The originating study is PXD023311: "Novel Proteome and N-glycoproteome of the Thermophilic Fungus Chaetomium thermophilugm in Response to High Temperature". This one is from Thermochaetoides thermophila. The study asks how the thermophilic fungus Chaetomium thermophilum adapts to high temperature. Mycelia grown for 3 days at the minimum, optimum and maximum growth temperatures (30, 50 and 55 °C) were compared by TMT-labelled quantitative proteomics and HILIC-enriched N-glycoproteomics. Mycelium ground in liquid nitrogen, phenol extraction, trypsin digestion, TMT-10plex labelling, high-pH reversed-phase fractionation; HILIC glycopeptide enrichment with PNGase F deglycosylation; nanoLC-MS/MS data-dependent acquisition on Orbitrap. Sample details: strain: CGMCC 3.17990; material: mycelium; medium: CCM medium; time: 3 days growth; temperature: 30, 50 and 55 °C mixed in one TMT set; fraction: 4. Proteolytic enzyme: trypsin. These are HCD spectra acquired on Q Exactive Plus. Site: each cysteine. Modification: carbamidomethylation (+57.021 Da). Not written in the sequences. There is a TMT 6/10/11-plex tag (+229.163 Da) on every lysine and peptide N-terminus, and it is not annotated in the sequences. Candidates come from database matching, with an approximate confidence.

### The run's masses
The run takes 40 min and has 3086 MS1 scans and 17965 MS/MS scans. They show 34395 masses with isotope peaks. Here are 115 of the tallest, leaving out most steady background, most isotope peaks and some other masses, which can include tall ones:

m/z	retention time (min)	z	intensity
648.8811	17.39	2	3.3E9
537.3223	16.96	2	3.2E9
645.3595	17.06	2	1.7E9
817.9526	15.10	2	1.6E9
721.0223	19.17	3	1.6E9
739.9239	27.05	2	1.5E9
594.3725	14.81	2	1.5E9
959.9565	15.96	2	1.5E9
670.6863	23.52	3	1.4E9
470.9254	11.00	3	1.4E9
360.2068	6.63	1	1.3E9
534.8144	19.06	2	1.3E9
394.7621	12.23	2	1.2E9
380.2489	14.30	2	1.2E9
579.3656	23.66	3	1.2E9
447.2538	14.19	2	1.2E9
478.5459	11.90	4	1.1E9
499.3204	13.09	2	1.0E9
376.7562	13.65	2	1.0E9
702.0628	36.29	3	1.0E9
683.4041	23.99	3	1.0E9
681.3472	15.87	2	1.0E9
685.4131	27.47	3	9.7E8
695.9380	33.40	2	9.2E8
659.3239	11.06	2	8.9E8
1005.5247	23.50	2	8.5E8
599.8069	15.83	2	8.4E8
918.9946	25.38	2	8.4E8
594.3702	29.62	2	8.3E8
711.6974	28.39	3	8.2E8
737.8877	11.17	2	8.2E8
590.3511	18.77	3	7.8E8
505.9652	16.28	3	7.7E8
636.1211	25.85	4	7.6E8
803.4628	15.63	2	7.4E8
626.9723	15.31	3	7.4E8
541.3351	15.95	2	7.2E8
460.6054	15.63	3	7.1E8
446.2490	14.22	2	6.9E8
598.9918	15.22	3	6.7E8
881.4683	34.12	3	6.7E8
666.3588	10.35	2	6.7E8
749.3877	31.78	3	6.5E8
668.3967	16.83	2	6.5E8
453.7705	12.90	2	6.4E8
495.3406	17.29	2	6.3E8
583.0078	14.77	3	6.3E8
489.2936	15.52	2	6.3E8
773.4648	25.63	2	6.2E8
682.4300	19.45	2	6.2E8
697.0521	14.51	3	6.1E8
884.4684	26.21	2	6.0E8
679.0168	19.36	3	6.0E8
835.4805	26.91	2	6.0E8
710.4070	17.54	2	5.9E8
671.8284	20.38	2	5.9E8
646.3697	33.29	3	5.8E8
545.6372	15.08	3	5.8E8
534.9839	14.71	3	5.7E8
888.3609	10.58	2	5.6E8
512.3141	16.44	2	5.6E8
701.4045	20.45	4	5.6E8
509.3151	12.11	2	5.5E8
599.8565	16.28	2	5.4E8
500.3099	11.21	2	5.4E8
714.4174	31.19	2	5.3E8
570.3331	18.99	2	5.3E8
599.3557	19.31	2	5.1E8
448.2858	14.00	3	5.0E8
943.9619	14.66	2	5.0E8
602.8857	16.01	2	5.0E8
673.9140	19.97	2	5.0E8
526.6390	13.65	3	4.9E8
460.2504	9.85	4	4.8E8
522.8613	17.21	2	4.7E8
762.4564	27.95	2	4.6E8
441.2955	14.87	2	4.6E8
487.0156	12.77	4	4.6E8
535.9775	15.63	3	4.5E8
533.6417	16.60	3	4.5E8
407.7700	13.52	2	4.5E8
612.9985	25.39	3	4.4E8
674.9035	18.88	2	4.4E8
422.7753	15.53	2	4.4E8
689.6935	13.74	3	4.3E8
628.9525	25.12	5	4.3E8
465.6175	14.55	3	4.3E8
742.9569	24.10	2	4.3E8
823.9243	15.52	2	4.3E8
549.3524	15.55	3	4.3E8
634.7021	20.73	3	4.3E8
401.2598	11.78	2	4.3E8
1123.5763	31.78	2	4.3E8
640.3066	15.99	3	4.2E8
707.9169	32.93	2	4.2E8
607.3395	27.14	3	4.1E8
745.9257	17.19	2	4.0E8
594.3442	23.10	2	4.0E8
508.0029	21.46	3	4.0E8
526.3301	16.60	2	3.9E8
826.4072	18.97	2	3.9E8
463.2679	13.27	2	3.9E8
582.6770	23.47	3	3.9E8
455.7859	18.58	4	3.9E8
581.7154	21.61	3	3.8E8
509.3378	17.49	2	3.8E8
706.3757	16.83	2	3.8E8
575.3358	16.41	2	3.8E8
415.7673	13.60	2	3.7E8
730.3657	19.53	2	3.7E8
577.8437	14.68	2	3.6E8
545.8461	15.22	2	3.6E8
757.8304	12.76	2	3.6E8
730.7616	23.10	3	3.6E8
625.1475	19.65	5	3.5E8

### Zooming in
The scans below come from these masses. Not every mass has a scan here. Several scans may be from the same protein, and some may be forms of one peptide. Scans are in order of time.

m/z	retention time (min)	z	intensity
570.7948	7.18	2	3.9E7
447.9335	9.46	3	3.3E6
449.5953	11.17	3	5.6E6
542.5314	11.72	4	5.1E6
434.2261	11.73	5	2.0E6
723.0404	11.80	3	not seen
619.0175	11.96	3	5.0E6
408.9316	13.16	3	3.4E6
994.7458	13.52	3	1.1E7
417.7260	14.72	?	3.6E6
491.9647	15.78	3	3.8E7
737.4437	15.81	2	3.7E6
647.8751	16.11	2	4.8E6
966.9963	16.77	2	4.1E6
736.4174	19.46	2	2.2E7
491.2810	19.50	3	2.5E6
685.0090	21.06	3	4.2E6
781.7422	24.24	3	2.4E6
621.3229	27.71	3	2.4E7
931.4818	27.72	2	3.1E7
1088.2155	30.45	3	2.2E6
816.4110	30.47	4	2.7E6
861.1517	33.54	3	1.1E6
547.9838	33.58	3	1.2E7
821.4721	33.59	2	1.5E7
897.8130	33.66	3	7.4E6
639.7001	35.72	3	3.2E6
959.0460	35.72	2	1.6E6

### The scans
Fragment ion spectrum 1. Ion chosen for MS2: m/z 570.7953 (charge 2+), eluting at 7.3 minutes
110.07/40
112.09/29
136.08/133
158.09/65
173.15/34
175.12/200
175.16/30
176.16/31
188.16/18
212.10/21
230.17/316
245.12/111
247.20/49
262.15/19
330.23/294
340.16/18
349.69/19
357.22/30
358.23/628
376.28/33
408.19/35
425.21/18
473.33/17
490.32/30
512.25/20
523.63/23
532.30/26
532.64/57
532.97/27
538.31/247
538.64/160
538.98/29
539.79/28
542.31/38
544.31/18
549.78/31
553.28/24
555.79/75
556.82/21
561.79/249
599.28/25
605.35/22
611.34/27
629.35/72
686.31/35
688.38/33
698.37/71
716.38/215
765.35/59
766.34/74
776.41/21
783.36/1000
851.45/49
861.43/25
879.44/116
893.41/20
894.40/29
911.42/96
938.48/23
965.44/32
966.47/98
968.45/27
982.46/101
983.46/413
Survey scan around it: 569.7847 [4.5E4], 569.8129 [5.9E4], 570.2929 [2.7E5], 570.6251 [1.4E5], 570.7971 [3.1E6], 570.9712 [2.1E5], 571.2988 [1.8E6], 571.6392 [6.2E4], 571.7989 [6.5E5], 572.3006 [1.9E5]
Candidates:
  QPSSSYSR: 0.99
From: Neutral ceramidase (CTHT_0041230, G0SA72, Chaetomium thermophilum)
Assignments: y1 175.12, y2 262.15, y3 425.21, y4 512.25, y5 599.28, y6 686.31, y7 783.36, b1 358.23, b3 542.31, b4 629.35, b5 716.38, b6 879.44, b7 966.47, y1-NH3 158.09, y2-NH3 245.12, y3-NH3 408.19, y7-H2O 765.35, y7-NH3 766.34, b4-H2O 611.34, b5-H2O 698.37, b6-H2O 861.43, a1 330.23, a5 688.38, a6 851.45, a7 938.48, prec-H2O++ 561.79, immonium R-NH3 112.09, immonium Y 136.08, whole tag 230.17

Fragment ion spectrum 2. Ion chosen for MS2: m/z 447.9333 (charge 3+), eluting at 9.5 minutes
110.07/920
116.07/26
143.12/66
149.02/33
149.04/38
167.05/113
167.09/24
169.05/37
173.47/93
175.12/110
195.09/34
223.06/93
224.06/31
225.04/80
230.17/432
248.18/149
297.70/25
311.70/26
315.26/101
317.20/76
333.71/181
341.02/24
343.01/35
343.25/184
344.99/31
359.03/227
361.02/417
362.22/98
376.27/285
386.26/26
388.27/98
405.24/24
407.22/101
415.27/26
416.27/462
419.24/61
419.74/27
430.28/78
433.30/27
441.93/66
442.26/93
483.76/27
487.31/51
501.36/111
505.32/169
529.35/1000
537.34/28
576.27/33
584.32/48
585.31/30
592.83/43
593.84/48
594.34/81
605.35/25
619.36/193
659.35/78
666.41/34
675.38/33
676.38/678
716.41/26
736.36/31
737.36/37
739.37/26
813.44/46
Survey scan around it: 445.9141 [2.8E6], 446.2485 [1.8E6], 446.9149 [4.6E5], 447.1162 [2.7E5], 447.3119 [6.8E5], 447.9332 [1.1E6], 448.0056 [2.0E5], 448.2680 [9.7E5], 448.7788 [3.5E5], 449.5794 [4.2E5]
Candidates:
  SVLHGNEK: 0.99
From: V-type proton ATPase subunit C (CTHT_0059350, G0SEQ7, Chaetomium thermophilum)
Assignments: y1 376.27, y2 505.32, y3 619.36, y4 676.38, y5 813.44, y5++ 407.22, b1 317.20, b2 416.27, b3 529.35, b4 666.41, b4++ 333.71, b5++ 362.22, b6++ 419.24, b7++ 483.76, y2-H2O 487.31, y4-NH3 659.35, a2 388.27, a3 501.36, prec-H2O+++ 441.93, prec-NH3+++ 442.26, HG-CO internal 167.09, HG internal 195.09, immonium H 110.07, whole tag 230.17

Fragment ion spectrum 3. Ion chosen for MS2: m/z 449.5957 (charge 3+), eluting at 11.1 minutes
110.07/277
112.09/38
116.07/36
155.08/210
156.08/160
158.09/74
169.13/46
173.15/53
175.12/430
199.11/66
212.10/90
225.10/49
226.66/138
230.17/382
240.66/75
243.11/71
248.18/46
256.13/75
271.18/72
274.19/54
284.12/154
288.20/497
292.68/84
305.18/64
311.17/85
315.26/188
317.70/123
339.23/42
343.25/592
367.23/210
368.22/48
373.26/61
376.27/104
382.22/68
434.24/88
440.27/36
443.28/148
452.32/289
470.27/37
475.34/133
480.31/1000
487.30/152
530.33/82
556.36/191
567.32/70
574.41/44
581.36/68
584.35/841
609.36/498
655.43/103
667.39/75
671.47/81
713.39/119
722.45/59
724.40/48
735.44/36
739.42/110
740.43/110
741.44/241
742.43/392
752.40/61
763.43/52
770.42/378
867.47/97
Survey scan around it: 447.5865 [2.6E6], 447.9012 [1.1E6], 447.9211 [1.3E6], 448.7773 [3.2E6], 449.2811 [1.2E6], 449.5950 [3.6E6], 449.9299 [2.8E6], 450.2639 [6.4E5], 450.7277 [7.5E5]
Candidates:
  LHPGEPNVVR: 0.99
From: Type 2C protein phosphatase-like protein (CTHT_0005940, G0RY99, Chaetomium thermophilum)
Assignments: y1 175.12, y2 274.19, y3 373.26, y4 487.30, y5 584.35, y5++ 292.68, y6 713.39, y7 770.42, y8 867.47, y8++ 434.24, b1 343.25, b2 480.31, b2++ 240.66, b4++ 317.70, b5 763.43, b5++ 382.22, y1-NH3 158.09, y4-NH3 470.27, y5-NH3 567.32, y7-H2O 752.40, a1 315.26, a2 452.32, a5 735.44, PG internal 155.08, PN internal 212.10, PGE internal 284.12, PNV internal 311.17, immonium H 110.07, immonium R-NH3 112.09, whole tag 230.17

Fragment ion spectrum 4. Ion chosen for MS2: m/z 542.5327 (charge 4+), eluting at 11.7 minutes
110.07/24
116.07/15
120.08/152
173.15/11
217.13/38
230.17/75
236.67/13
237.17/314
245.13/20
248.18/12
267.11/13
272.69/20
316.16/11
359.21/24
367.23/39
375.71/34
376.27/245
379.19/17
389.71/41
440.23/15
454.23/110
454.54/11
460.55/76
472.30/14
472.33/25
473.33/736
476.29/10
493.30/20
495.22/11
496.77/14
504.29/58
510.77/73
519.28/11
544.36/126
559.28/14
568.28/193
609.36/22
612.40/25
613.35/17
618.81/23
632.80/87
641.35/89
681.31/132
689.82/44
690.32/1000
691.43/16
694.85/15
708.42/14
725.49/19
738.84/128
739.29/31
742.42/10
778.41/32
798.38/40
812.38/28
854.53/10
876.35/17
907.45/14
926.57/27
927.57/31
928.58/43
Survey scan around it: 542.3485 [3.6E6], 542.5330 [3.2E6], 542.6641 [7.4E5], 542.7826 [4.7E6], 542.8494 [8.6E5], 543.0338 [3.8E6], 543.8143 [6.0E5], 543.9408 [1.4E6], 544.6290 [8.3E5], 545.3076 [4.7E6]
Candidates:
  HHHHELDEDPFAPK: 0.99
From: Endoplasmic reticulum-Golgi intermediate compartment protein (CTHT_0063020, G0SEA1, Chaetomium thermophilum)
Assignments: y1 376.27, y2 473.33, y2++ 237.17, y3 544.36, y3++ 272.69, y4 691.43, b1 367.23, b2 504.29, b3 641.35, b4 778.41, b4++ 389.71, b5 907.45, b5++ 454.23, b6++ 510.77, b7++ 568.28, b7+++ 379.19, b8++ 632.80, b9++ 690.32, b9+++ 460.55, b10++ 738.84, b11++ 812.38, b7-H2O++ 559.28, b9-H2O++ 681.31, a2 476.29, a3 613.35, PF-CO internal 217.13, PF internal 245.13, HE internal 267.11, PFA internal 316.16, HELD internal 495.22, immonium H 110.07, immonium F 120.08, whole tag 230.17

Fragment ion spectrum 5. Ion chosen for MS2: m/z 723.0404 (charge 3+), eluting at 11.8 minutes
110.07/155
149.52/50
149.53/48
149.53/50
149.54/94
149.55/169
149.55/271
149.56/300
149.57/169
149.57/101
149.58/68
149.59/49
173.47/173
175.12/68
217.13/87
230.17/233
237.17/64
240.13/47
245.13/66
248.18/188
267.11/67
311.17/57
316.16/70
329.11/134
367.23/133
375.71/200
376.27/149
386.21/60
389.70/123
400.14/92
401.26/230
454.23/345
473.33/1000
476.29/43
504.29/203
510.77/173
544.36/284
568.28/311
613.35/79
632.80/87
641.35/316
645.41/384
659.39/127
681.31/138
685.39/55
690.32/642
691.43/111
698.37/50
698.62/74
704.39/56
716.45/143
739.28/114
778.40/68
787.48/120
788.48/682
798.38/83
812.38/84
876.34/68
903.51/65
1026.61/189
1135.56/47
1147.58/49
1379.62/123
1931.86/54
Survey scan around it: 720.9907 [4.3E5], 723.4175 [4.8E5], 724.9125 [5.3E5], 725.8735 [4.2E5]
The same neutral mass as scan 4, in a different charge state and at about the same time. Recurring here: scan 4's b8++, b9++, b11++, y1, y2, y2++, y3 and y4.
Candidates:
  HHHHELDEDPFAPK: 0.99
From: Endoplasmic reticulum-Golgi intermediate compartment protein (CTHT_0063020, G0SEA1, Chaetomium thermophilum)
Assignments: y1 376.27, y2 473.33, y2++ 237.17, y3 544.36, y4 691.43, y5 788.48, y6 903.51, y8 1147.58, b1 367.23, b2 504.29, b3 641.35, b4 778.40, b4++ 389.70, b5++ 454.23, b6++ 510.77, b7 1135.56, b7++ 568.28, b8++ 632.80, b9 1379.62, b9++ 690.32, b11++ 812.38, b9-H2O++ 681.31, a2 476.29, a3 613.35, PF-CO internal 217.13, PF internal 245.13, HE internal 267.11, PFA internal 316.16, immonium H 110.07, whole tag 230.17

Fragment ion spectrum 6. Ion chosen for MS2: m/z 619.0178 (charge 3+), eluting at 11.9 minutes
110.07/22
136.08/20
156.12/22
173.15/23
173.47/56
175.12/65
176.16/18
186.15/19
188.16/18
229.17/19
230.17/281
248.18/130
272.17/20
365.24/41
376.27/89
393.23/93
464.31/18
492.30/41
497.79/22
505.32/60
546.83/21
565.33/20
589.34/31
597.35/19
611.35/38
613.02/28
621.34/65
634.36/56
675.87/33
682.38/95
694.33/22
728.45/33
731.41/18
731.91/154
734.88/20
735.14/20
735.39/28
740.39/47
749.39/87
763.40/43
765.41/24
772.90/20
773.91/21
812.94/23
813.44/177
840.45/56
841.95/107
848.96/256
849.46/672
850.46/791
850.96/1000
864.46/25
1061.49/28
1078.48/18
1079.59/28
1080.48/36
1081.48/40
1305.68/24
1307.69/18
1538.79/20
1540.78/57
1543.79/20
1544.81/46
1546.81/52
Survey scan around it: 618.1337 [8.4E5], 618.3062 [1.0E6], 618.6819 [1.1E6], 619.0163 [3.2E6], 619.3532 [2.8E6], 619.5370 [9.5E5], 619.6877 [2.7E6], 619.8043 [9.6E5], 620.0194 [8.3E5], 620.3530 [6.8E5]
Candidates:
  YVEGGKEEEK: 0.99
From: V-type proton ATPase subunit C (CTHT_0059350, G0SEQ7, Chaetomium thermophilum)
Assignments: y1 376.27, y2 505.32, y3 634.36, y4 763.40, y6++ 589.34, y8++ 682.38, y9++ 731.91, b1 393.23, b2 492.30, b3 621.34, b5 735.39, b6++ 546.83, b7++ 611.35, b8++ 675.87, b9++ 740.39, a1 365.24, a2 464.31, prec-H2O+++ 613.02, immonium Y 136.08, whole tag 230.17

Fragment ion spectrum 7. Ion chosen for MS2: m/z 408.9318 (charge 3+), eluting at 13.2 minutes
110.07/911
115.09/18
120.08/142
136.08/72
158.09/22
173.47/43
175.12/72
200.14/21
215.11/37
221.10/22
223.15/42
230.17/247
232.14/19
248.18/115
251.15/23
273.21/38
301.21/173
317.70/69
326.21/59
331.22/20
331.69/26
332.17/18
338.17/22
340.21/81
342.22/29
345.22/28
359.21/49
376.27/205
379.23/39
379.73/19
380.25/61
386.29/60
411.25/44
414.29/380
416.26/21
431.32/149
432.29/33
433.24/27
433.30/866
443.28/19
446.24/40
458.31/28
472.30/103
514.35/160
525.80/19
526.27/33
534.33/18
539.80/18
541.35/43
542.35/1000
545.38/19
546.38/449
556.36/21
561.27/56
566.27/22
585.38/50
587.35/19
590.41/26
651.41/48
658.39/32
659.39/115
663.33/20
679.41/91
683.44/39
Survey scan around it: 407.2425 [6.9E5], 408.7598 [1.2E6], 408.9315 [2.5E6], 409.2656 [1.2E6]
Candidates:
  ALQHLGK: 0.99
From: DNA/RNA-binding protein Alba-like domain-containing protein (CTHT_0045920, G0S9H6, Chaetomium thermophilum)
Assignments: y1 376.27, y2 433.30, y3 546.38, y4 683.44, y4++ 342.22, b1 301.21, b2 414.29, b3 542.35, b4 679.41, b4++ 340.21, b4-NH3++ 331.69, a1 273.21, a2 386.29, a3 514.35, a4 651.41, HL-CO internal 223.15, HL internal 251.15, immonium H 110.07, whole tag 230.17

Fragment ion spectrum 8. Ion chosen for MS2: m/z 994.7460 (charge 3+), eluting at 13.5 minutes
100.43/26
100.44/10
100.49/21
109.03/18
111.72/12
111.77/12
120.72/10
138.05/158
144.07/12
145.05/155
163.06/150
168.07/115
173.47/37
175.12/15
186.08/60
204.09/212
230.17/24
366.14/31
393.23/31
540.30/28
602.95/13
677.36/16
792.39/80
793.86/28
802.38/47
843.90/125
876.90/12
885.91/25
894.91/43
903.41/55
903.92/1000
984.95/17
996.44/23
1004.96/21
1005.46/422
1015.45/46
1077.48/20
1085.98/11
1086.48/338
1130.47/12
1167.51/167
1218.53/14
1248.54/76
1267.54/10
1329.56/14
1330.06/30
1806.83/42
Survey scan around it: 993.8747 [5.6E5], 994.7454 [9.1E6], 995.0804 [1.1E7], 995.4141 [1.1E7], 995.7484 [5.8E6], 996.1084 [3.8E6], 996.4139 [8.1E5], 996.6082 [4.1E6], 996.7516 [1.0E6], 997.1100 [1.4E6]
Candidates:
  YFHDYCN[Glycan:HexNAc2Hex6]VTR: 0.90
From: alpha-amylase (CTHT_0020660, G0S3D9, Chaetomium thermophilum)
Assignments: y1 175.12, b1 393.23, b2 540.30, b3 677.36, b4 792.39, HexNAc fragment oxonium 138.05, HexNAc fragment oxonium 144.07, HexNAc-2H2O oxonium 168.07, HexNAc-H2O oxonium 186.08, HexNAc oxonium 204.09, HexHexNAc oxonium 366.14, Y1+++ 602.95, Y0++ 802.38, Y1++ 903.92, Y2++ 1005.46, Y3++ 1086.48, Y4++ 1167.51, Y5++ 1248.54, Y1 1806.83, whole tag 230.17

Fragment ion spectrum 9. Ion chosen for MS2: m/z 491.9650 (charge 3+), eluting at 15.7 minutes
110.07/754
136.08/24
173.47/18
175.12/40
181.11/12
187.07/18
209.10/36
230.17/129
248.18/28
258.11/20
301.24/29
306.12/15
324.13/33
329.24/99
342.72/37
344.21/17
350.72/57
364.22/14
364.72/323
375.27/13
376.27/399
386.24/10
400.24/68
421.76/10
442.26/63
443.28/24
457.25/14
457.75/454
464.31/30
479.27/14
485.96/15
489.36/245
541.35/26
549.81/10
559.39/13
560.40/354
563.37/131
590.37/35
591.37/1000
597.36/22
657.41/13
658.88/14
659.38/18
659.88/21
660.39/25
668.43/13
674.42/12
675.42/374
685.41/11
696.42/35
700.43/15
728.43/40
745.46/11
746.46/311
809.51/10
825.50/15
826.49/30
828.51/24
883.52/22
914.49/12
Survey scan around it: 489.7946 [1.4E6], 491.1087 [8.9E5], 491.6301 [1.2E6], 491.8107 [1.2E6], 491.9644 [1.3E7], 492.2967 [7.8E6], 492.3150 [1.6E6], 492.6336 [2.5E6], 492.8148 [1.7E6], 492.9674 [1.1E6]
Candidates:
  VYVHADAIK: 0.99
From: alpha-amylase (CTHT_0020660, G0S3D9, Chaetomium thermophilum)
Assignments: y1 376.27, y2 489.36, y3 560.40, y4 675.42, y5 746.46, y6 883.52, y6++ 442.26, b1 329.24, b3 591.37, b4 728.43, b4++ 364.72, b5++ 400.24, b6 914.49, b6++ 457.75, b8++ 549.81, y4-H2O 657.41, a1 301.24, a2 464.31, a3 563.37, a4 700.43, prec-H2O+++ 485.96, HA-CO internal 181.11, AD internal 187.07, HA internal 209.10, ADA internal 258.11, HAD internal 324.13, immonium H 110.07, immonium Y 136.08, whole tag 230.17

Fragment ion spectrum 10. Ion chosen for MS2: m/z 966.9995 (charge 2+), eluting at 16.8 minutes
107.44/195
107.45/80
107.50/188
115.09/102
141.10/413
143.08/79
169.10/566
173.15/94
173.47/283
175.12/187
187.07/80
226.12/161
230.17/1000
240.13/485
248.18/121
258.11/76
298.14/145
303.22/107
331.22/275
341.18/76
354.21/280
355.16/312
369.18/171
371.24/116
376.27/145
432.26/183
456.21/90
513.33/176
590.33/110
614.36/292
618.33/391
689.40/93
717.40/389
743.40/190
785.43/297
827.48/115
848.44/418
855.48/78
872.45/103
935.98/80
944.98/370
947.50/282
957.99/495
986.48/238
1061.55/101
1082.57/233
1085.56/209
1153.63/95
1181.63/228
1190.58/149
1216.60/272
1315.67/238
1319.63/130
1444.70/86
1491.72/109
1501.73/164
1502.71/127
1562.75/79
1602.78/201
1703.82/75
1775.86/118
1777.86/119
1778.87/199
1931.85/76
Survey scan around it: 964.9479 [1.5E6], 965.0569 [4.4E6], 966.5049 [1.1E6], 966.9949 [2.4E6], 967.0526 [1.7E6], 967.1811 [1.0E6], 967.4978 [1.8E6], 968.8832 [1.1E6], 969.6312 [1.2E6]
Candidates:
  TTGEVMVNEEATAPVR: 0.99
From: Type 2C protein phosphatase-like protein (CTHT_0005940, G0RY99, Chaetomium thermophilum)
Assignments: y1 175.12, y3 371.24, y6 614.36, y7 743.40, y8 872.45, y9 986.48, y10 1085.56, y11 1216.60, y12 1315.67, y13 1444.70, y14 1501.73, y15 1602.78, b1 331.22, b2 432.26, b4 618.33, b5 717.40, b6 848.44, b7 947.50, b8 1061.55, b9 1190.58, b10 1319.63, b12 1491.72, b13 1562.75, y3-NH3 354.21, a1 303.22, a4 590.33, a5 689.40, prec-H2O++ 957.99, AP-CO internal 141.10, AP internal 169.10, GE internal 187.07, ATAP internal 341.18, whole tag 230.17

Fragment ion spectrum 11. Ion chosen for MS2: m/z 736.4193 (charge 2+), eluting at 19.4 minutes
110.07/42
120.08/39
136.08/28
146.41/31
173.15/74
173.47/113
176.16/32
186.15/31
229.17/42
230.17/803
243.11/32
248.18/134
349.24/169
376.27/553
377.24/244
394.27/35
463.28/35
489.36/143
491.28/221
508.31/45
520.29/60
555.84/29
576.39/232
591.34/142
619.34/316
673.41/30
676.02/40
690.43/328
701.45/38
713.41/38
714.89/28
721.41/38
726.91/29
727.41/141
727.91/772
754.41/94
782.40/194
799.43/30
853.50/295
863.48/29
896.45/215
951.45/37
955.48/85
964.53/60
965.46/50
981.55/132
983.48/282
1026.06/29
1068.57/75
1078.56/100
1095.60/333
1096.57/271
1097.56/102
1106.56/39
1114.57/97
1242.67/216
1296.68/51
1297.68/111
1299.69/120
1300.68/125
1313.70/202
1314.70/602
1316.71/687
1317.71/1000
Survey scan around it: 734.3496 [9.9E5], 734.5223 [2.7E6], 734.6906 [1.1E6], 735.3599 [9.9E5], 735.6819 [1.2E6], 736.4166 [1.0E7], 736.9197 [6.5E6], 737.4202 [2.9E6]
Candidates:
  FNQYNSIK: 0.99
From: V-type proton ATPase subunit C (CTHT_0059350, G0SEQ7, Chaetomium thermophilum)
Assignments: y1 376.27, y2 489.36, y3 576.39, y4 690.43, y5 853.50, y6 981.55, y7 1095.60, b1 377.24, b2 491.28, b3 619.34, b4 782.40, b5 896.45, b6 983.48, b7 1096.57, y4-NH3 673.41, y6-NH3 964.53, b6-H2O 965.46, a1 349.24, a2 463.28, a3 591.34, a4 754.41, a6 955.48, a7 1068.57, prec-H2O++ 727.41, prec-NH3++ 727.91, NQ internal 243.11, immonium F 120.08, immonium Y 136.08, whole tag 230.17

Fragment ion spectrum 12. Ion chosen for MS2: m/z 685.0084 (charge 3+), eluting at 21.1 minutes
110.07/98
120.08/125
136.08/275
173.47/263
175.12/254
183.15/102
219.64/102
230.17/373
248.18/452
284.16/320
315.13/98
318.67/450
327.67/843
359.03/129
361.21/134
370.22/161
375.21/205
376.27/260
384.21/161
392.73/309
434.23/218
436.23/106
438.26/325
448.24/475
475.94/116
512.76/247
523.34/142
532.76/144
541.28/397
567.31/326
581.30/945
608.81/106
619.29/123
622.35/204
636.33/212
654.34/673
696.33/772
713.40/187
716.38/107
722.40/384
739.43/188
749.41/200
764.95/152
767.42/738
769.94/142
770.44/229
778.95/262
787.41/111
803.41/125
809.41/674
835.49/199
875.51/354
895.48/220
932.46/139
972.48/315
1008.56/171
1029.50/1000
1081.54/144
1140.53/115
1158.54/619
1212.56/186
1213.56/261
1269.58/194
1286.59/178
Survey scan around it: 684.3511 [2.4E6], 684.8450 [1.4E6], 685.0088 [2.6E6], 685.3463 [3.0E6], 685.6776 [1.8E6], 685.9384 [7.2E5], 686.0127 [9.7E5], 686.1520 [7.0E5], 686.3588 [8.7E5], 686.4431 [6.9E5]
Candidates:
  AHESLQEGYLDFGTTR: 0.99
From: Neutral ceramidase (CTHT_0041230, G0SA72, Chaetomium thermophilum)
Assignments: y1 175.12, y4 434.23, y5 581.30, y6 696.33, y7 809.41, y8 972.48, y9 1029.50, y10 1158.54, y11 1286.59, b2 438.26, b2++ 219.64, b3 567.31, b3++ 284.16, b4 654.34, b4++ 327.67, b5 767.42, b5++ 384.21, b6 895.48, b6++ 448.24, b7++ 512.76, b8 1081.54, b8++ 541.28, y10-H2O 1140.53, y11-NH3 1269.58, b4-H2O 636.33, b4-H2O++ 318.67, b5-H2O 749.41, b5-H2O++ 375.21, b8-NH3++ 532.76, a5 739.43, QEG internal 315.13, immonium H 110.07, immonium F 120.08, immonium Y 136.08, whole tag 230.17

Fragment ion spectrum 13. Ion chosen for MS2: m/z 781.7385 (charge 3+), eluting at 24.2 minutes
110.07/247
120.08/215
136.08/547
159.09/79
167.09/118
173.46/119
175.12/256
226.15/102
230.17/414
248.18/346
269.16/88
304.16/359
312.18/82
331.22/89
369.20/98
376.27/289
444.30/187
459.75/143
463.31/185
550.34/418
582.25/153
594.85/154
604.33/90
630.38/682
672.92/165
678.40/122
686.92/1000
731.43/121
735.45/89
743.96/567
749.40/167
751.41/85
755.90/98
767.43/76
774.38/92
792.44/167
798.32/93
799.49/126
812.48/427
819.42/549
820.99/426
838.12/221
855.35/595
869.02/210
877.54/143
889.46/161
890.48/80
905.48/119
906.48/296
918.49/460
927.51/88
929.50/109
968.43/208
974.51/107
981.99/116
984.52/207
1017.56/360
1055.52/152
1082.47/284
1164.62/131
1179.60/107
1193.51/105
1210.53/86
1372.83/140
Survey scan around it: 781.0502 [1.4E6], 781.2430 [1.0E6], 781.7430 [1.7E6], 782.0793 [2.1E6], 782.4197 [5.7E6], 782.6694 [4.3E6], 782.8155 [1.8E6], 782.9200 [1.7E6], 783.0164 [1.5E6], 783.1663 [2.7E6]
Candidates:
  GPYGSQVVFCINNQSSK: 0.99
From: alpha-amylase (CTHT_0020660, G0S3D9, Chaetomium thermophilum)
Assignments: y1 376.27, y2 463.31, y3 550.34, y4 678.40, y5 792.44, y6 906.48, y8 1179.60, b4 604.33, b6 819.42, b7 918.49, b8 1017.56, b9 1164.62, y6-NH3 889.46, immonium F 120.08, immonium Y 136.08, whole tag 230.17

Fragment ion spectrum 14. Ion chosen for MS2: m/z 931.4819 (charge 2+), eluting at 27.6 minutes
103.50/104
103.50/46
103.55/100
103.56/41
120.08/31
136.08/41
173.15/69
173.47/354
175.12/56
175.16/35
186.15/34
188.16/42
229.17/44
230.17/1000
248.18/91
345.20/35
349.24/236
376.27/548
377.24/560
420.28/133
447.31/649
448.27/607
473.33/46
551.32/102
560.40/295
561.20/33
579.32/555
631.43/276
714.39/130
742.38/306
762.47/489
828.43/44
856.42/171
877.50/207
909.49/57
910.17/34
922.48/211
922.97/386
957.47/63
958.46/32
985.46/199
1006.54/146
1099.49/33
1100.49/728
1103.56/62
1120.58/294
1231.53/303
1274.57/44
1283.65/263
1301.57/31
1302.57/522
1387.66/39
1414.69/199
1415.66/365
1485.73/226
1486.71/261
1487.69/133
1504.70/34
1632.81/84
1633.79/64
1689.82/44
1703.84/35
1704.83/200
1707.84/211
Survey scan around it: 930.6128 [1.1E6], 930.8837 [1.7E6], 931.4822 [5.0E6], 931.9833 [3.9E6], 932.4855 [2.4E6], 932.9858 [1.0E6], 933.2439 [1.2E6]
Candidates:
  FAMYNEDMAIAK: 0.99
From: alpha-amylase (CTHT_0020660, G0S3D9, Chaetomium thermophilum)
Assignments: y1 376.27, y2 447.31, y3 560.40, y4 631.43, y5 762.47, y6 877.50, y7 1006.54, y8 1120.58, y9 1283.65, y10 1414.69, y11 1485.73, b1 377.24, b2 448.27, b3 579.32, b4 742.38, b5 856.42, b6 985.46, b7 1100.49, b8 1231.53, b9 1302.57, b10 1415.66, y8-NH3 1103.56, a1 349.24, a2 420.28, a3 551.32, a4 714.39, a5 828.43, a6 957.47, a9 1274.57, a10 1387.66, prec-H2O++ 922.48, prec-NH3++ 922.97, immonium F 120.08, immonium Y 136.08, whole tag 230.17

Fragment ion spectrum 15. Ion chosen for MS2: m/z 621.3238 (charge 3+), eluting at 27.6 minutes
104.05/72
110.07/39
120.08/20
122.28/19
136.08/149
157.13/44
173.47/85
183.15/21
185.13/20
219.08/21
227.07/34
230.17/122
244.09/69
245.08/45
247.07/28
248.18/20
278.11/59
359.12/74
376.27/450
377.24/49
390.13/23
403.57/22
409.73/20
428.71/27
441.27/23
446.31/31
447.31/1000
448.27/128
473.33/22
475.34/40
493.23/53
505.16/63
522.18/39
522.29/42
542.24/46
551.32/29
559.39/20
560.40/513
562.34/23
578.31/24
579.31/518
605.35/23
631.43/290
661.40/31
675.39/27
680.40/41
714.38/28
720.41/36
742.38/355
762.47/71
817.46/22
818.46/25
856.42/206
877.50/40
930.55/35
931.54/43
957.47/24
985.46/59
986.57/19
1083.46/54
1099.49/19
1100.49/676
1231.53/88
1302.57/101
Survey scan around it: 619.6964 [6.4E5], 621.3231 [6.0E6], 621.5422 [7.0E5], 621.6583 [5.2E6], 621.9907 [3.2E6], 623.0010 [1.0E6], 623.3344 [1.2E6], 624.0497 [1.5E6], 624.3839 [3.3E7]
The same neutral mass as scan 14, in a different charge state and at about the same time. Recurring here: that scan's b8, b9, y1, y2, y3, y4, y5 and y6.
Candidates:
  FAMYNEDMAIAK: 0.99
From: alpha-amylase (CTHT_0020660, G0S3D9, Chaetomium thermophilum)
Assignments: y1 376.27, y2 447.31, y3 560.40, y4 631.43, y5 762.47, y6 877.50, b1 377.24, b2 448.27, b3 579.31, b4 742.38, b5 856.42, b6 985.46, b7 1100.49, b8 1231.53, b9 1302.57, b7-NH3 1083.46, a3 551.32, a4 714.38, a6 957.47, AI-CO internal 157.13, AI internal 185.13, DM-CO internal 219.08, ED-H2O internal 227.07, NE internal 244.09, ED internal 245.08, DM internal 247.07, YN internal 278.11, NED internal 359.12, YNED internal 522.18, immonium M 104.05, immonium F 120.08, immonium Y 136.08, whole tag 230.17

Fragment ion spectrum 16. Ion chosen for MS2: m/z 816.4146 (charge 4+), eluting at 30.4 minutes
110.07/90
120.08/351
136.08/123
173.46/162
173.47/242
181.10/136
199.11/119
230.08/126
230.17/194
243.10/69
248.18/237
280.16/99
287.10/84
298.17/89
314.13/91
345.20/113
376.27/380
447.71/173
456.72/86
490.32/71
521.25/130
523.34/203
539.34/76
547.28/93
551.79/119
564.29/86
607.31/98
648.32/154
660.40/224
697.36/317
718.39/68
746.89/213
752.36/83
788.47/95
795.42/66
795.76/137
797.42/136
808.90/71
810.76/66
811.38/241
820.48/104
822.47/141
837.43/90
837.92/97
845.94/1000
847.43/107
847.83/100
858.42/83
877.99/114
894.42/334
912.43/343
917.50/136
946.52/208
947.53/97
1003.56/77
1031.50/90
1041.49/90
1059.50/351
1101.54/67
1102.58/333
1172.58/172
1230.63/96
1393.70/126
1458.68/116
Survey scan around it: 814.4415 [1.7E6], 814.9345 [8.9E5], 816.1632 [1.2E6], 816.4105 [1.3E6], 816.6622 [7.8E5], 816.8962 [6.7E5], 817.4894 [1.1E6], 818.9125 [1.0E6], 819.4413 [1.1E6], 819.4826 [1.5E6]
Candidates:
  N[Deamidated]AMTYTFLNDGIPTVYQGQEQHFK with an M+1 precursor: 0.90
From: alpha-amylase (CTHT_0020660, G0S3D9, Chaetomium thermophilum)
Assignments: y1 376.27, y2 523.34, y3 660.40, y4 788.47, y5 917.50, y7 1102.58, y7++ 551.79, y8 1230.63, y9 1393.70, y9++ 697.36, y10++ 746.89, y11++ 797.42, y12++ 845.94, y12+++ 564.29, b1 345.20, b3 547.28, b4 648.32, b5 811.38, b6 912.43, b7 1059.50, b8 1172.58, b11 1458.68, y8-NH3++ 607.31, y12-NH3++ 837.43, b6-H2O 894.42, b7-H2O 1041.49, a7 1031.50, PT-H2O internal 181.10, PT internal 199.11, ND internal 230.08, PTV-H2O internal 280.16, NDG internal 287.10, PTV internal 298.17, immonium H 110.07, immonium F 120.08, immonium Y 136.08, whole tag 230.17

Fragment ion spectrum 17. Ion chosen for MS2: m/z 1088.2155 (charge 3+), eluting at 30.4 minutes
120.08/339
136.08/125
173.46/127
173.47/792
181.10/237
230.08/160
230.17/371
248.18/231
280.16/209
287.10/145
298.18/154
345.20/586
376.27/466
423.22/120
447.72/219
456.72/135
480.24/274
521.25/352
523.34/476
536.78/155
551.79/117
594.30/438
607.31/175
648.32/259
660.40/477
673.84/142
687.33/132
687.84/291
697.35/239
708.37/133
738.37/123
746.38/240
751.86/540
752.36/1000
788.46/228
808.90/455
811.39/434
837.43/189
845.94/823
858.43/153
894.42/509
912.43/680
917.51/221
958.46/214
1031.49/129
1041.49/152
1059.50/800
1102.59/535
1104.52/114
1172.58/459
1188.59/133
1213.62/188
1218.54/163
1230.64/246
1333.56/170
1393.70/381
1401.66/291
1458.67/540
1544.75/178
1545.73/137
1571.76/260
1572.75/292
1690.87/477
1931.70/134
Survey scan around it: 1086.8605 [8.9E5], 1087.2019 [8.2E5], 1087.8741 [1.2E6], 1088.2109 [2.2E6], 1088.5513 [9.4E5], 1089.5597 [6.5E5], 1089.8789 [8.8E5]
Candidates:
  N[Deamidated]AMTYTFLNDGIPTVYQGQEQHFK with an M+1 precursor: 0.90
From: alpha-amylase (CTHT_0020660, G0S3D9, Chaetomium thermophilum)
Assignments: y1 376.27, y2 523.34, y3 660.40, y4 788.46, y5 917.51, y7 1102.59, y7++ 551.79, y8 1230.64, y9 1393.70, y9++ 697.35, y12 1690.87, y12++ 845.94, b1 345.20, b4 648.32, b5 811.39, b6 912.43, b7 1059.50, b8 1172.58, b10 1401.66, b11 1458.67, b12 1571.76, y8-NH3 1213.62, y8-NH3++ 607.31, y12-NH3++ 837.43, b6-H2O 894.42, b7-H2O 1041.49, ND internal 230.08, PTV-H2O internal 280.16, NDG internal 287.10, PTV internal 298.18, immonium F 120.08, immonium Y 136.08, whole tag 230.17

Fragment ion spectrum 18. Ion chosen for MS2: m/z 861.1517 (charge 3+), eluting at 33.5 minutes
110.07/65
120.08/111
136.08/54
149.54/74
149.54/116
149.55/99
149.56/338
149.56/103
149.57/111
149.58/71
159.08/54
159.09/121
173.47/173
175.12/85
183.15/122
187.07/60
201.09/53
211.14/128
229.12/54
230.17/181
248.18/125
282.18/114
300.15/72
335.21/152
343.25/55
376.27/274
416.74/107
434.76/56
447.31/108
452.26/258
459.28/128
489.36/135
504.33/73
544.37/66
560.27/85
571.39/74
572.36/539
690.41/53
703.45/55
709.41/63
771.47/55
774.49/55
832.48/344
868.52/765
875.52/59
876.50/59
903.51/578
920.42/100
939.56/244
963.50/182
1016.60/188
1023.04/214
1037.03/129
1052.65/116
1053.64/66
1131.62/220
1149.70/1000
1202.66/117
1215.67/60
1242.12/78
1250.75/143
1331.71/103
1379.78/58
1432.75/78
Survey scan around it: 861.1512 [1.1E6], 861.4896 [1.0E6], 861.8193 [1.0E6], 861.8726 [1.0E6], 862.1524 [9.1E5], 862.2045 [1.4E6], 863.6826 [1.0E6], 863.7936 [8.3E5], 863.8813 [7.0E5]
Candidates:
  TQLPYAIDAETPLAPAELAVLR: 0.99
From: Mitochondrial fission 1 protein (CTHT_0030000, G0S8I4, Chaetomium thermophilum)
Assignments: y1 175.12, y5 571.39, y7 771.47, y8 868.52, y8++ 434.76, y9 939.56, y10 1052.65, y11 1149.70, y12 1250.75, y13 1379.78, b2 459.28, b3 572.36, b5 832.48, b6 903.51, b7 1016.60, b8 1131.62, b9 1202.66, b10 1331.71, b11 1432.75, a3 544.37, a6 875.52, DA-CO internal 159.08, LP-CO internal 183.15, DA internal 187.07, AE internal 201.09, LP internal 211.14, ID internal 229.12, PLA internal 282.18, AID internal 300.15, PYAID internal 560.27, immonium Y 136.08, whole tag 230.17

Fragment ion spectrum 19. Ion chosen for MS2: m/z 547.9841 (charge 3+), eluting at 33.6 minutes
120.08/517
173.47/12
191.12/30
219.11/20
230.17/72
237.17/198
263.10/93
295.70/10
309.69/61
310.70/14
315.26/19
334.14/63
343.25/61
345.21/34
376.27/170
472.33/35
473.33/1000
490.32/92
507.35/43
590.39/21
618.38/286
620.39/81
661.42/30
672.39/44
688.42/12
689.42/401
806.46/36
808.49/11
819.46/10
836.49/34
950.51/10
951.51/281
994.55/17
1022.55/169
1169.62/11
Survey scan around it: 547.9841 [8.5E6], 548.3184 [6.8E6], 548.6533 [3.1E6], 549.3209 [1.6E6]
Candidates:
  IFQAFDAFPK: 0.99
From: Endoplasmic reticulum-Golgi intermediate compartment protein (CTHT_0063020, G0SEA1, Chaetomium thermophilum)
Assignments: y1 376.27, y2 473.33, y2++ 237.17, y3 620.39, y3++ 310.70, y5 806.46, b1 343.25, b2 490.32, b3 618.38, b4 689.42, b5 836.49, b6 951.51, b7 1022.55, b8 1169.62, b4-NH3 672.39, b5-NH3 819.46, a1 315.26, a3 590.39, a4 661.42, a5 808.49, a7 994.55, AF-CO internal 191.12, AF internal 219.11, FD internal 263.10, AFD internal 334.14, immonium F 120.08, whole tag 230.17

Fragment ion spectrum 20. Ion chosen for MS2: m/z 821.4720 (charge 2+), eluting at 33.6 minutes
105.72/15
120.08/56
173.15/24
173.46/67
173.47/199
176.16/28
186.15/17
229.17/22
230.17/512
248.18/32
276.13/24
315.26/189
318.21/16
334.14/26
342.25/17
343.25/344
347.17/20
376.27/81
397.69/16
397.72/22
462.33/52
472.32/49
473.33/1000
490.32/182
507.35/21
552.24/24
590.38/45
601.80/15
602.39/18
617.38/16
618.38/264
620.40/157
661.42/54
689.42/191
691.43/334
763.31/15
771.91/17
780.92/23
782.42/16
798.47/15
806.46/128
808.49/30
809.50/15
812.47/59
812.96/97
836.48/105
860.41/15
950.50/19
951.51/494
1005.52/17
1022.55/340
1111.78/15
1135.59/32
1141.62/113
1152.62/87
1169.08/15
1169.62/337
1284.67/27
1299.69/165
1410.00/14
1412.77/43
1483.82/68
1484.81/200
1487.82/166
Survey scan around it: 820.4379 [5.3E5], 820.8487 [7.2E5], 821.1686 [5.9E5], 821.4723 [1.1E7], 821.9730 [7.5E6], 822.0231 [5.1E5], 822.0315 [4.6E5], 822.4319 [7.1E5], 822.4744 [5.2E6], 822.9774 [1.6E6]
The same neutral mass as scan 19, at another charge and at about the same time. The peaks in common include that scan's b5, b6, b7, b8, y1, y2, y3 and y5.
Candidates:
  IFQAFDAFPK: 0.99
From: Endoplasmic reticulum-Golgi intermediate compartment protein (CTHT_0063020, G0SEA1, Chaetomium thermophilum)
Assignments: y1 376.27, y2 473.33, y3 620.40, y4 691.43, y5 806.46, y8 1152.62, y9 1299.69, b1 343.25, b2 490.32, b3 618.38, b4 689.42, b5 836.48, b6 951.51, b7 1022.55, b8 1169.62, y3-H2O 602.39, y8-NH3 1135.59, b7-NH3 1005.52, a1 315.26, a2 462.33, a3 590.38, a5 808.49, a8 1141.62, prec-H2O++ 812.47, prec-NH3++ 812.96, FQ internal 276.13, AFD internal 334.14, FQA internal 347.17, immonium F 120.08, whole tag 230.17

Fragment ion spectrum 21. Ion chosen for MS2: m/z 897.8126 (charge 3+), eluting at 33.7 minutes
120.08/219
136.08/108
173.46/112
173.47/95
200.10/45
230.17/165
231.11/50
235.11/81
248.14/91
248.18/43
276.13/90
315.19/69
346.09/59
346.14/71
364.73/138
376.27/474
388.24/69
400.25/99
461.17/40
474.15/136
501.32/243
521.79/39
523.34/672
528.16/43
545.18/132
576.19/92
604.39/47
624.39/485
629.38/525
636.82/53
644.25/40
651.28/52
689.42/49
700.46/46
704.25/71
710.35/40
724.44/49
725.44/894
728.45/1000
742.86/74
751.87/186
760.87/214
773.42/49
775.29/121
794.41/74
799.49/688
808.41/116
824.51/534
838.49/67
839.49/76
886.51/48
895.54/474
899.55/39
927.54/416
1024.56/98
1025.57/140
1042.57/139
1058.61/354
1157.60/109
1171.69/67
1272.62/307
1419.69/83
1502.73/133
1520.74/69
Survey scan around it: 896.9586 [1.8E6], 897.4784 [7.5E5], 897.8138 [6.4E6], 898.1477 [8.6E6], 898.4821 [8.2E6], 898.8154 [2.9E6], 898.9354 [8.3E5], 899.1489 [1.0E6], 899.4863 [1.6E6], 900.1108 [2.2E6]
Candidates:
  SAIQVAQDDDFTLYAVTTFK: 0.99
From: V-type proton ATPase subunit C (CTHT_0059350, G0SEQ7, Chaetomium thermophilum)
Assignments: y1 376.27, y2 523.34, y3 624.39, y4 725.44, y5 824.51, y6 895.54, y7 1058.61, y8 1171.69, b2 388.24, b3 501.32, b4 629.38, b5 728.45, b6 799.49, b7 927.54, b8 1042.57, b9 1157.60, b10 1272.62, b11 1419.69, b12 1520.74, b8-H2O 1024.56, b12-H2O 1502.73, a5 700.46, a7 899.55, AQ internal 200.10, YA internal 235.11, DDD internal 346.09, QDDD internal 474.15, immonium F 120.08, immonium Y 136.08, whole tag 230.17

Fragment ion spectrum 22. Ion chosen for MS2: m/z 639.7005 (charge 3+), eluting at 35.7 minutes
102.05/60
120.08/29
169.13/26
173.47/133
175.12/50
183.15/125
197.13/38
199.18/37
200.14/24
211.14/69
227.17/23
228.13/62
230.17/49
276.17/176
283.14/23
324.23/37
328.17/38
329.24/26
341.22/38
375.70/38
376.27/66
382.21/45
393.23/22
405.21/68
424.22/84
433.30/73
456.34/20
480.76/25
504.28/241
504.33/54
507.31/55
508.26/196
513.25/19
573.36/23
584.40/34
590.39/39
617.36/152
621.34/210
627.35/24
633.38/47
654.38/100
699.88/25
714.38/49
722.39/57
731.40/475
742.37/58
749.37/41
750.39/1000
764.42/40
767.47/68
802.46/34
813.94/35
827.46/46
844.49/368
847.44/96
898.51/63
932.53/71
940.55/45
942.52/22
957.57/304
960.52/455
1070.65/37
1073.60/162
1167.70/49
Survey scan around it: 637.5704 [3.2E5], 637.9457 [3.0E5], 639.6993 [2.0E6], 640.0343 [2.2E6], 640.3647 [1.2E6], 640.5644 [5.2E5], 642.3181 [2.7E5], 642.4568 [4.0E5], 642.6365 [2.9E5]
Candidates:
  YDIEPILLNIVETR: 0.99
From: Endoplasmic reticulum-Golgi intermediate compartment protein (CTHT_0063020, G0SEA1, Chaetomium thermophilum)
Assignments: y1 175.12, y2 276.17, y3 405.21, y4 504.28, y5 617.36, y6 731.40, y7 844.49, y8 957.57, y9 1070.65, y10 1167.70, b1 393.23, b2 508.26, b3 621.34, b4 750.39, b5 847.44, b6 960.52, b7 1073.60, y6-NH3 714.38, y7-NH3 827.46, y8-NH3 940.55, a4 722.39, a6 932.53, PI-CO internal 183.15, IL-CO internal 199.18, LN-CO internal 200.14, PI internal 211.14, IL internal 227.17, LN internal 228.13, PIL internal 324.23, LLN internal 341.22, immonium E 102.05, whole tag 230.17

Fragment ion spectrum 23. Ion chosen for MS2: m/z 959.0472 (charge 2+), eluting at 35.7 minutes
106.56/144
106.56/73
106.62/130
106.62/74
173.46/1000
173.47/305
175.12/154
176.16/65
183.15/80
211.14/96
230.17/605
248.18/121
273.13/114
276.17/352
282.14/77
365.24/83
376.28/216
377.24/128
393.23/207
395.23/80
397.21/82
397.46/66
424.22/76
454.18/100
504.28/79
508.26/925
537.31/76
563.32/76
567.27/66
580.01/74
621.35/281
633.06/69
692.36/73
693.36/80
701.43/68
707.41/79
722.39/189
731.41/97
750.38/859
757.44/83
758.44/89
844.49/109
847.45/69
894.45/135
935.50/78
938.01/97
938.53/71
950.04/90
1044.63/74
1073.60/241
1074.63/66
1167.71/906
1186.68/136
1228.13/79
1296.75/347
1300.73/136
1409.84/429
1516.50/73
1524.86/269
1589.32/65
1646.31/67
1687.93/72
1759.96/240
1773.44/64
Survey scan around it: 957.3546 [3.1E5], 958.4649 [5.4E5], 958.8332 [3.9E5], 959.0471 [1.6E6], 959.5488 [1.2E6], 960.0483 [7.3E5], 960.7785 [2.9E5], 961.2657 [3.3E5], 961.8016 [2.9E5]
Same neutral mass as scan 22, in a different charge state and at about the same time. Recurring here: scan 22's b5, b7, y1, y2, y4, y6, y7 and y10.
Candidates:
  YDIEPILLNIVETR: 0.99
From: Endoplasmic reticulum-Golgi intermediate compartment protein (CTHT_0063020, G0SEA1, Chaetomium thermophilum)
Assignments: y1 175.12, y2 276.17, y4 504.28, y6 731.41, y7 844.49, y10 1167.71, y11 1296.75, y12 1409.84, y13 1524.86, b1 393.23, b2 508.26, b3 621.35, b4 750.38, b5 847.45, b7 1073.60, b8 1186.68, b9 1300.73, a1 365.24, a4 722.39, prec-H2O++ 950.04, PI-CO internal 183.15, PI internal 211.14, whole tag 230.17

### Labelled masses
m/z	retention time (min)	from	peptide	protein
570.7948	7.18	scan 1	QPSSSYSR	Neutral ceramidase (G0SA72)
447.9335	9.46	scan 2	SVLHGNEK	V-type proton ATPase subunit C (G0SEQ7)
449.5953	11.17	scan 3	LHPGEPNVVR	Type 2C protein phosphatase-like protein (G0RY99)
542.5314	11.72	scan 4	HHHHELDEDPFAPK	Endoplasmic reticulum-Golgi intermediate compartment protein (G0SEA1)
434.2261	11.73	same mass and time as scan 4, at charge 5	HHHHELDEDPFAPK	Endoplasmic reticulum-Golgi intermediate compartment protein (G0SEA1)
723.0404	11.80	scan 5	HHHHELDEDPFAPK	Endoplasmic reticulum-Golgi intermediate compartment protein (G0SEA1)
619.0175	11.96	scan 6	YVEGGKEEEK	V-type proton ATPase subunit C (G0SEQ7)
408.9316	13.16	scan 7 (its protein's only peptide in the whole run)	ALQHLGK	DNA/RNA-binding protein Alba-like domain-containing protein (G0S9H6) (rests on one peptide)
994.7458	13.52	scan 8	YFHDYCN[Glycan:HexNAc2Hex6]VTR	alpha-amylase (G0S3D9)
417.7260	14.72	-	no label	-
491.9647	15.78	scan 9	VYVHADAIK	alpha-amylase (G0S3D9)
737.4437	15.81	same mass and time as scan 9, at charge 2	VYVHADAIK	alpha-amylase (G0S3D9)
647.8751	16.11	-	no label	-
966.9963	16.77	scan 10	TTGEVMVNEEATAPVR	Type 2C protein phosphatase-like protein (G0RY99)
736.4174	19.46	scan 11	FNQYNSIK	V-type proton ATPase subunit C (G0SEQ7)
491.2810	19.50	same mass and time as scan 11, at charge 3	FNQYNSIK	V-type proton ATPase subunit C (G0SEQ7)
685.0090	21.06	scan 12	AHESLQEGYLDFGTTR	Neutral ceramidase (G0SA72)
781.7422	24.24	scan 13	GPYGSQVVFCINNQSSK	alpha-amylase (G0S3D9)
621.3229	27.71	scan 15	FAMYNEDMAIAK	alpha-amylase (G0S3D9)
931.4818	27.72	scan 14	FAMYNEDMAIAK	alpha-amylase (G0S3D9)
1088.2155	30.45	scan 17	N[Deamidated]AMTYTFLNDGIPTVYQGQEQHFK with an M+1 precursor	alpha-amylase (G0S3D9)
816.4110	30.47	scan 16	N[Deamidated]AMTYTFLNDGIPTVYQGQEQHFK with an M+1 precursor	alpha-amylase (G0S3D9)
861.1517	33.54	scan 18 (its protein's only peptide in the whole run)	TQLPYAIDAETPLAPAELAVLR	Mitochondrial fission 1 protein (G0S8I4) (rests on one peptide)
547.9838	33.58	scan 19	IFQAFDAFPK	Endoplasmic reticulum-Golgi intermediate compartment protein (G0SEA1)
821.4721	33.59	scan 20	IFQAFDAFPK	Endoplasmic reticulum-Golgi intermediate compartment protein (G0SEA1)
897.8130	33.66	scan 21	SAIQVAQDDDFTLYAVTTFK	V-type proton ATPase subunit C (G0SEQ7)
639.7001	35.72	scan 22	YDIEPILLNIVETR	Endoplasmic reticulum-Golgi intermediate compartment protein (G0SEA1)
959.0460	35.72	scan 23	YDIEPILLNIVETR	Endoplasmic reticulum-Golgi intermediate compartment protein (G0SEA1)

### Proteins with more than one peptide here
- Scans 1 and 12: 2 peptides of Neutral ceramidase (CTHT_0041230, G0SA72, Chaetomium thermophilum). These scans cover residues 196-211 and 637-644 of its 751 residues.
- Scans 2, 6, 11 and 21: 4 peptides of V-type proton ATPase subunit C (CTHT_0059350, G0SEQ7, Chaetomium thermophilum). These scans cover residues 78-85, 140-147, 212-231 and 253-262 of its 384 residues.
- Scans 3 and 10: 2 peptides of Type 2C protein phosphatase-like protein (CTHT_0005940, G0RY99, Chaetomium thermophilum). These scans cover residues 390-399 and 621-636 of its 639 residues.
- Scans 4, 5, 19, 20, 22 and 23: 3 peptides of Endoplasmic reticulum-Golgi intermediate compartment protein (CTHT_0063020, G0SEA1, Chaetomium thermophilum). These scans cover residues 11-24, 28-37 and 320-333 of its 388 residues.
- Scans 8, 9, 13, 14, 15, 16 and 17: 5 peptides of alpha-amylase (CTHT_0020660, G0S3D9, Chaetomium thermophilum). These scans cover residues 168-177, 324-359, 422-438 and 484-492 of its 533 residues.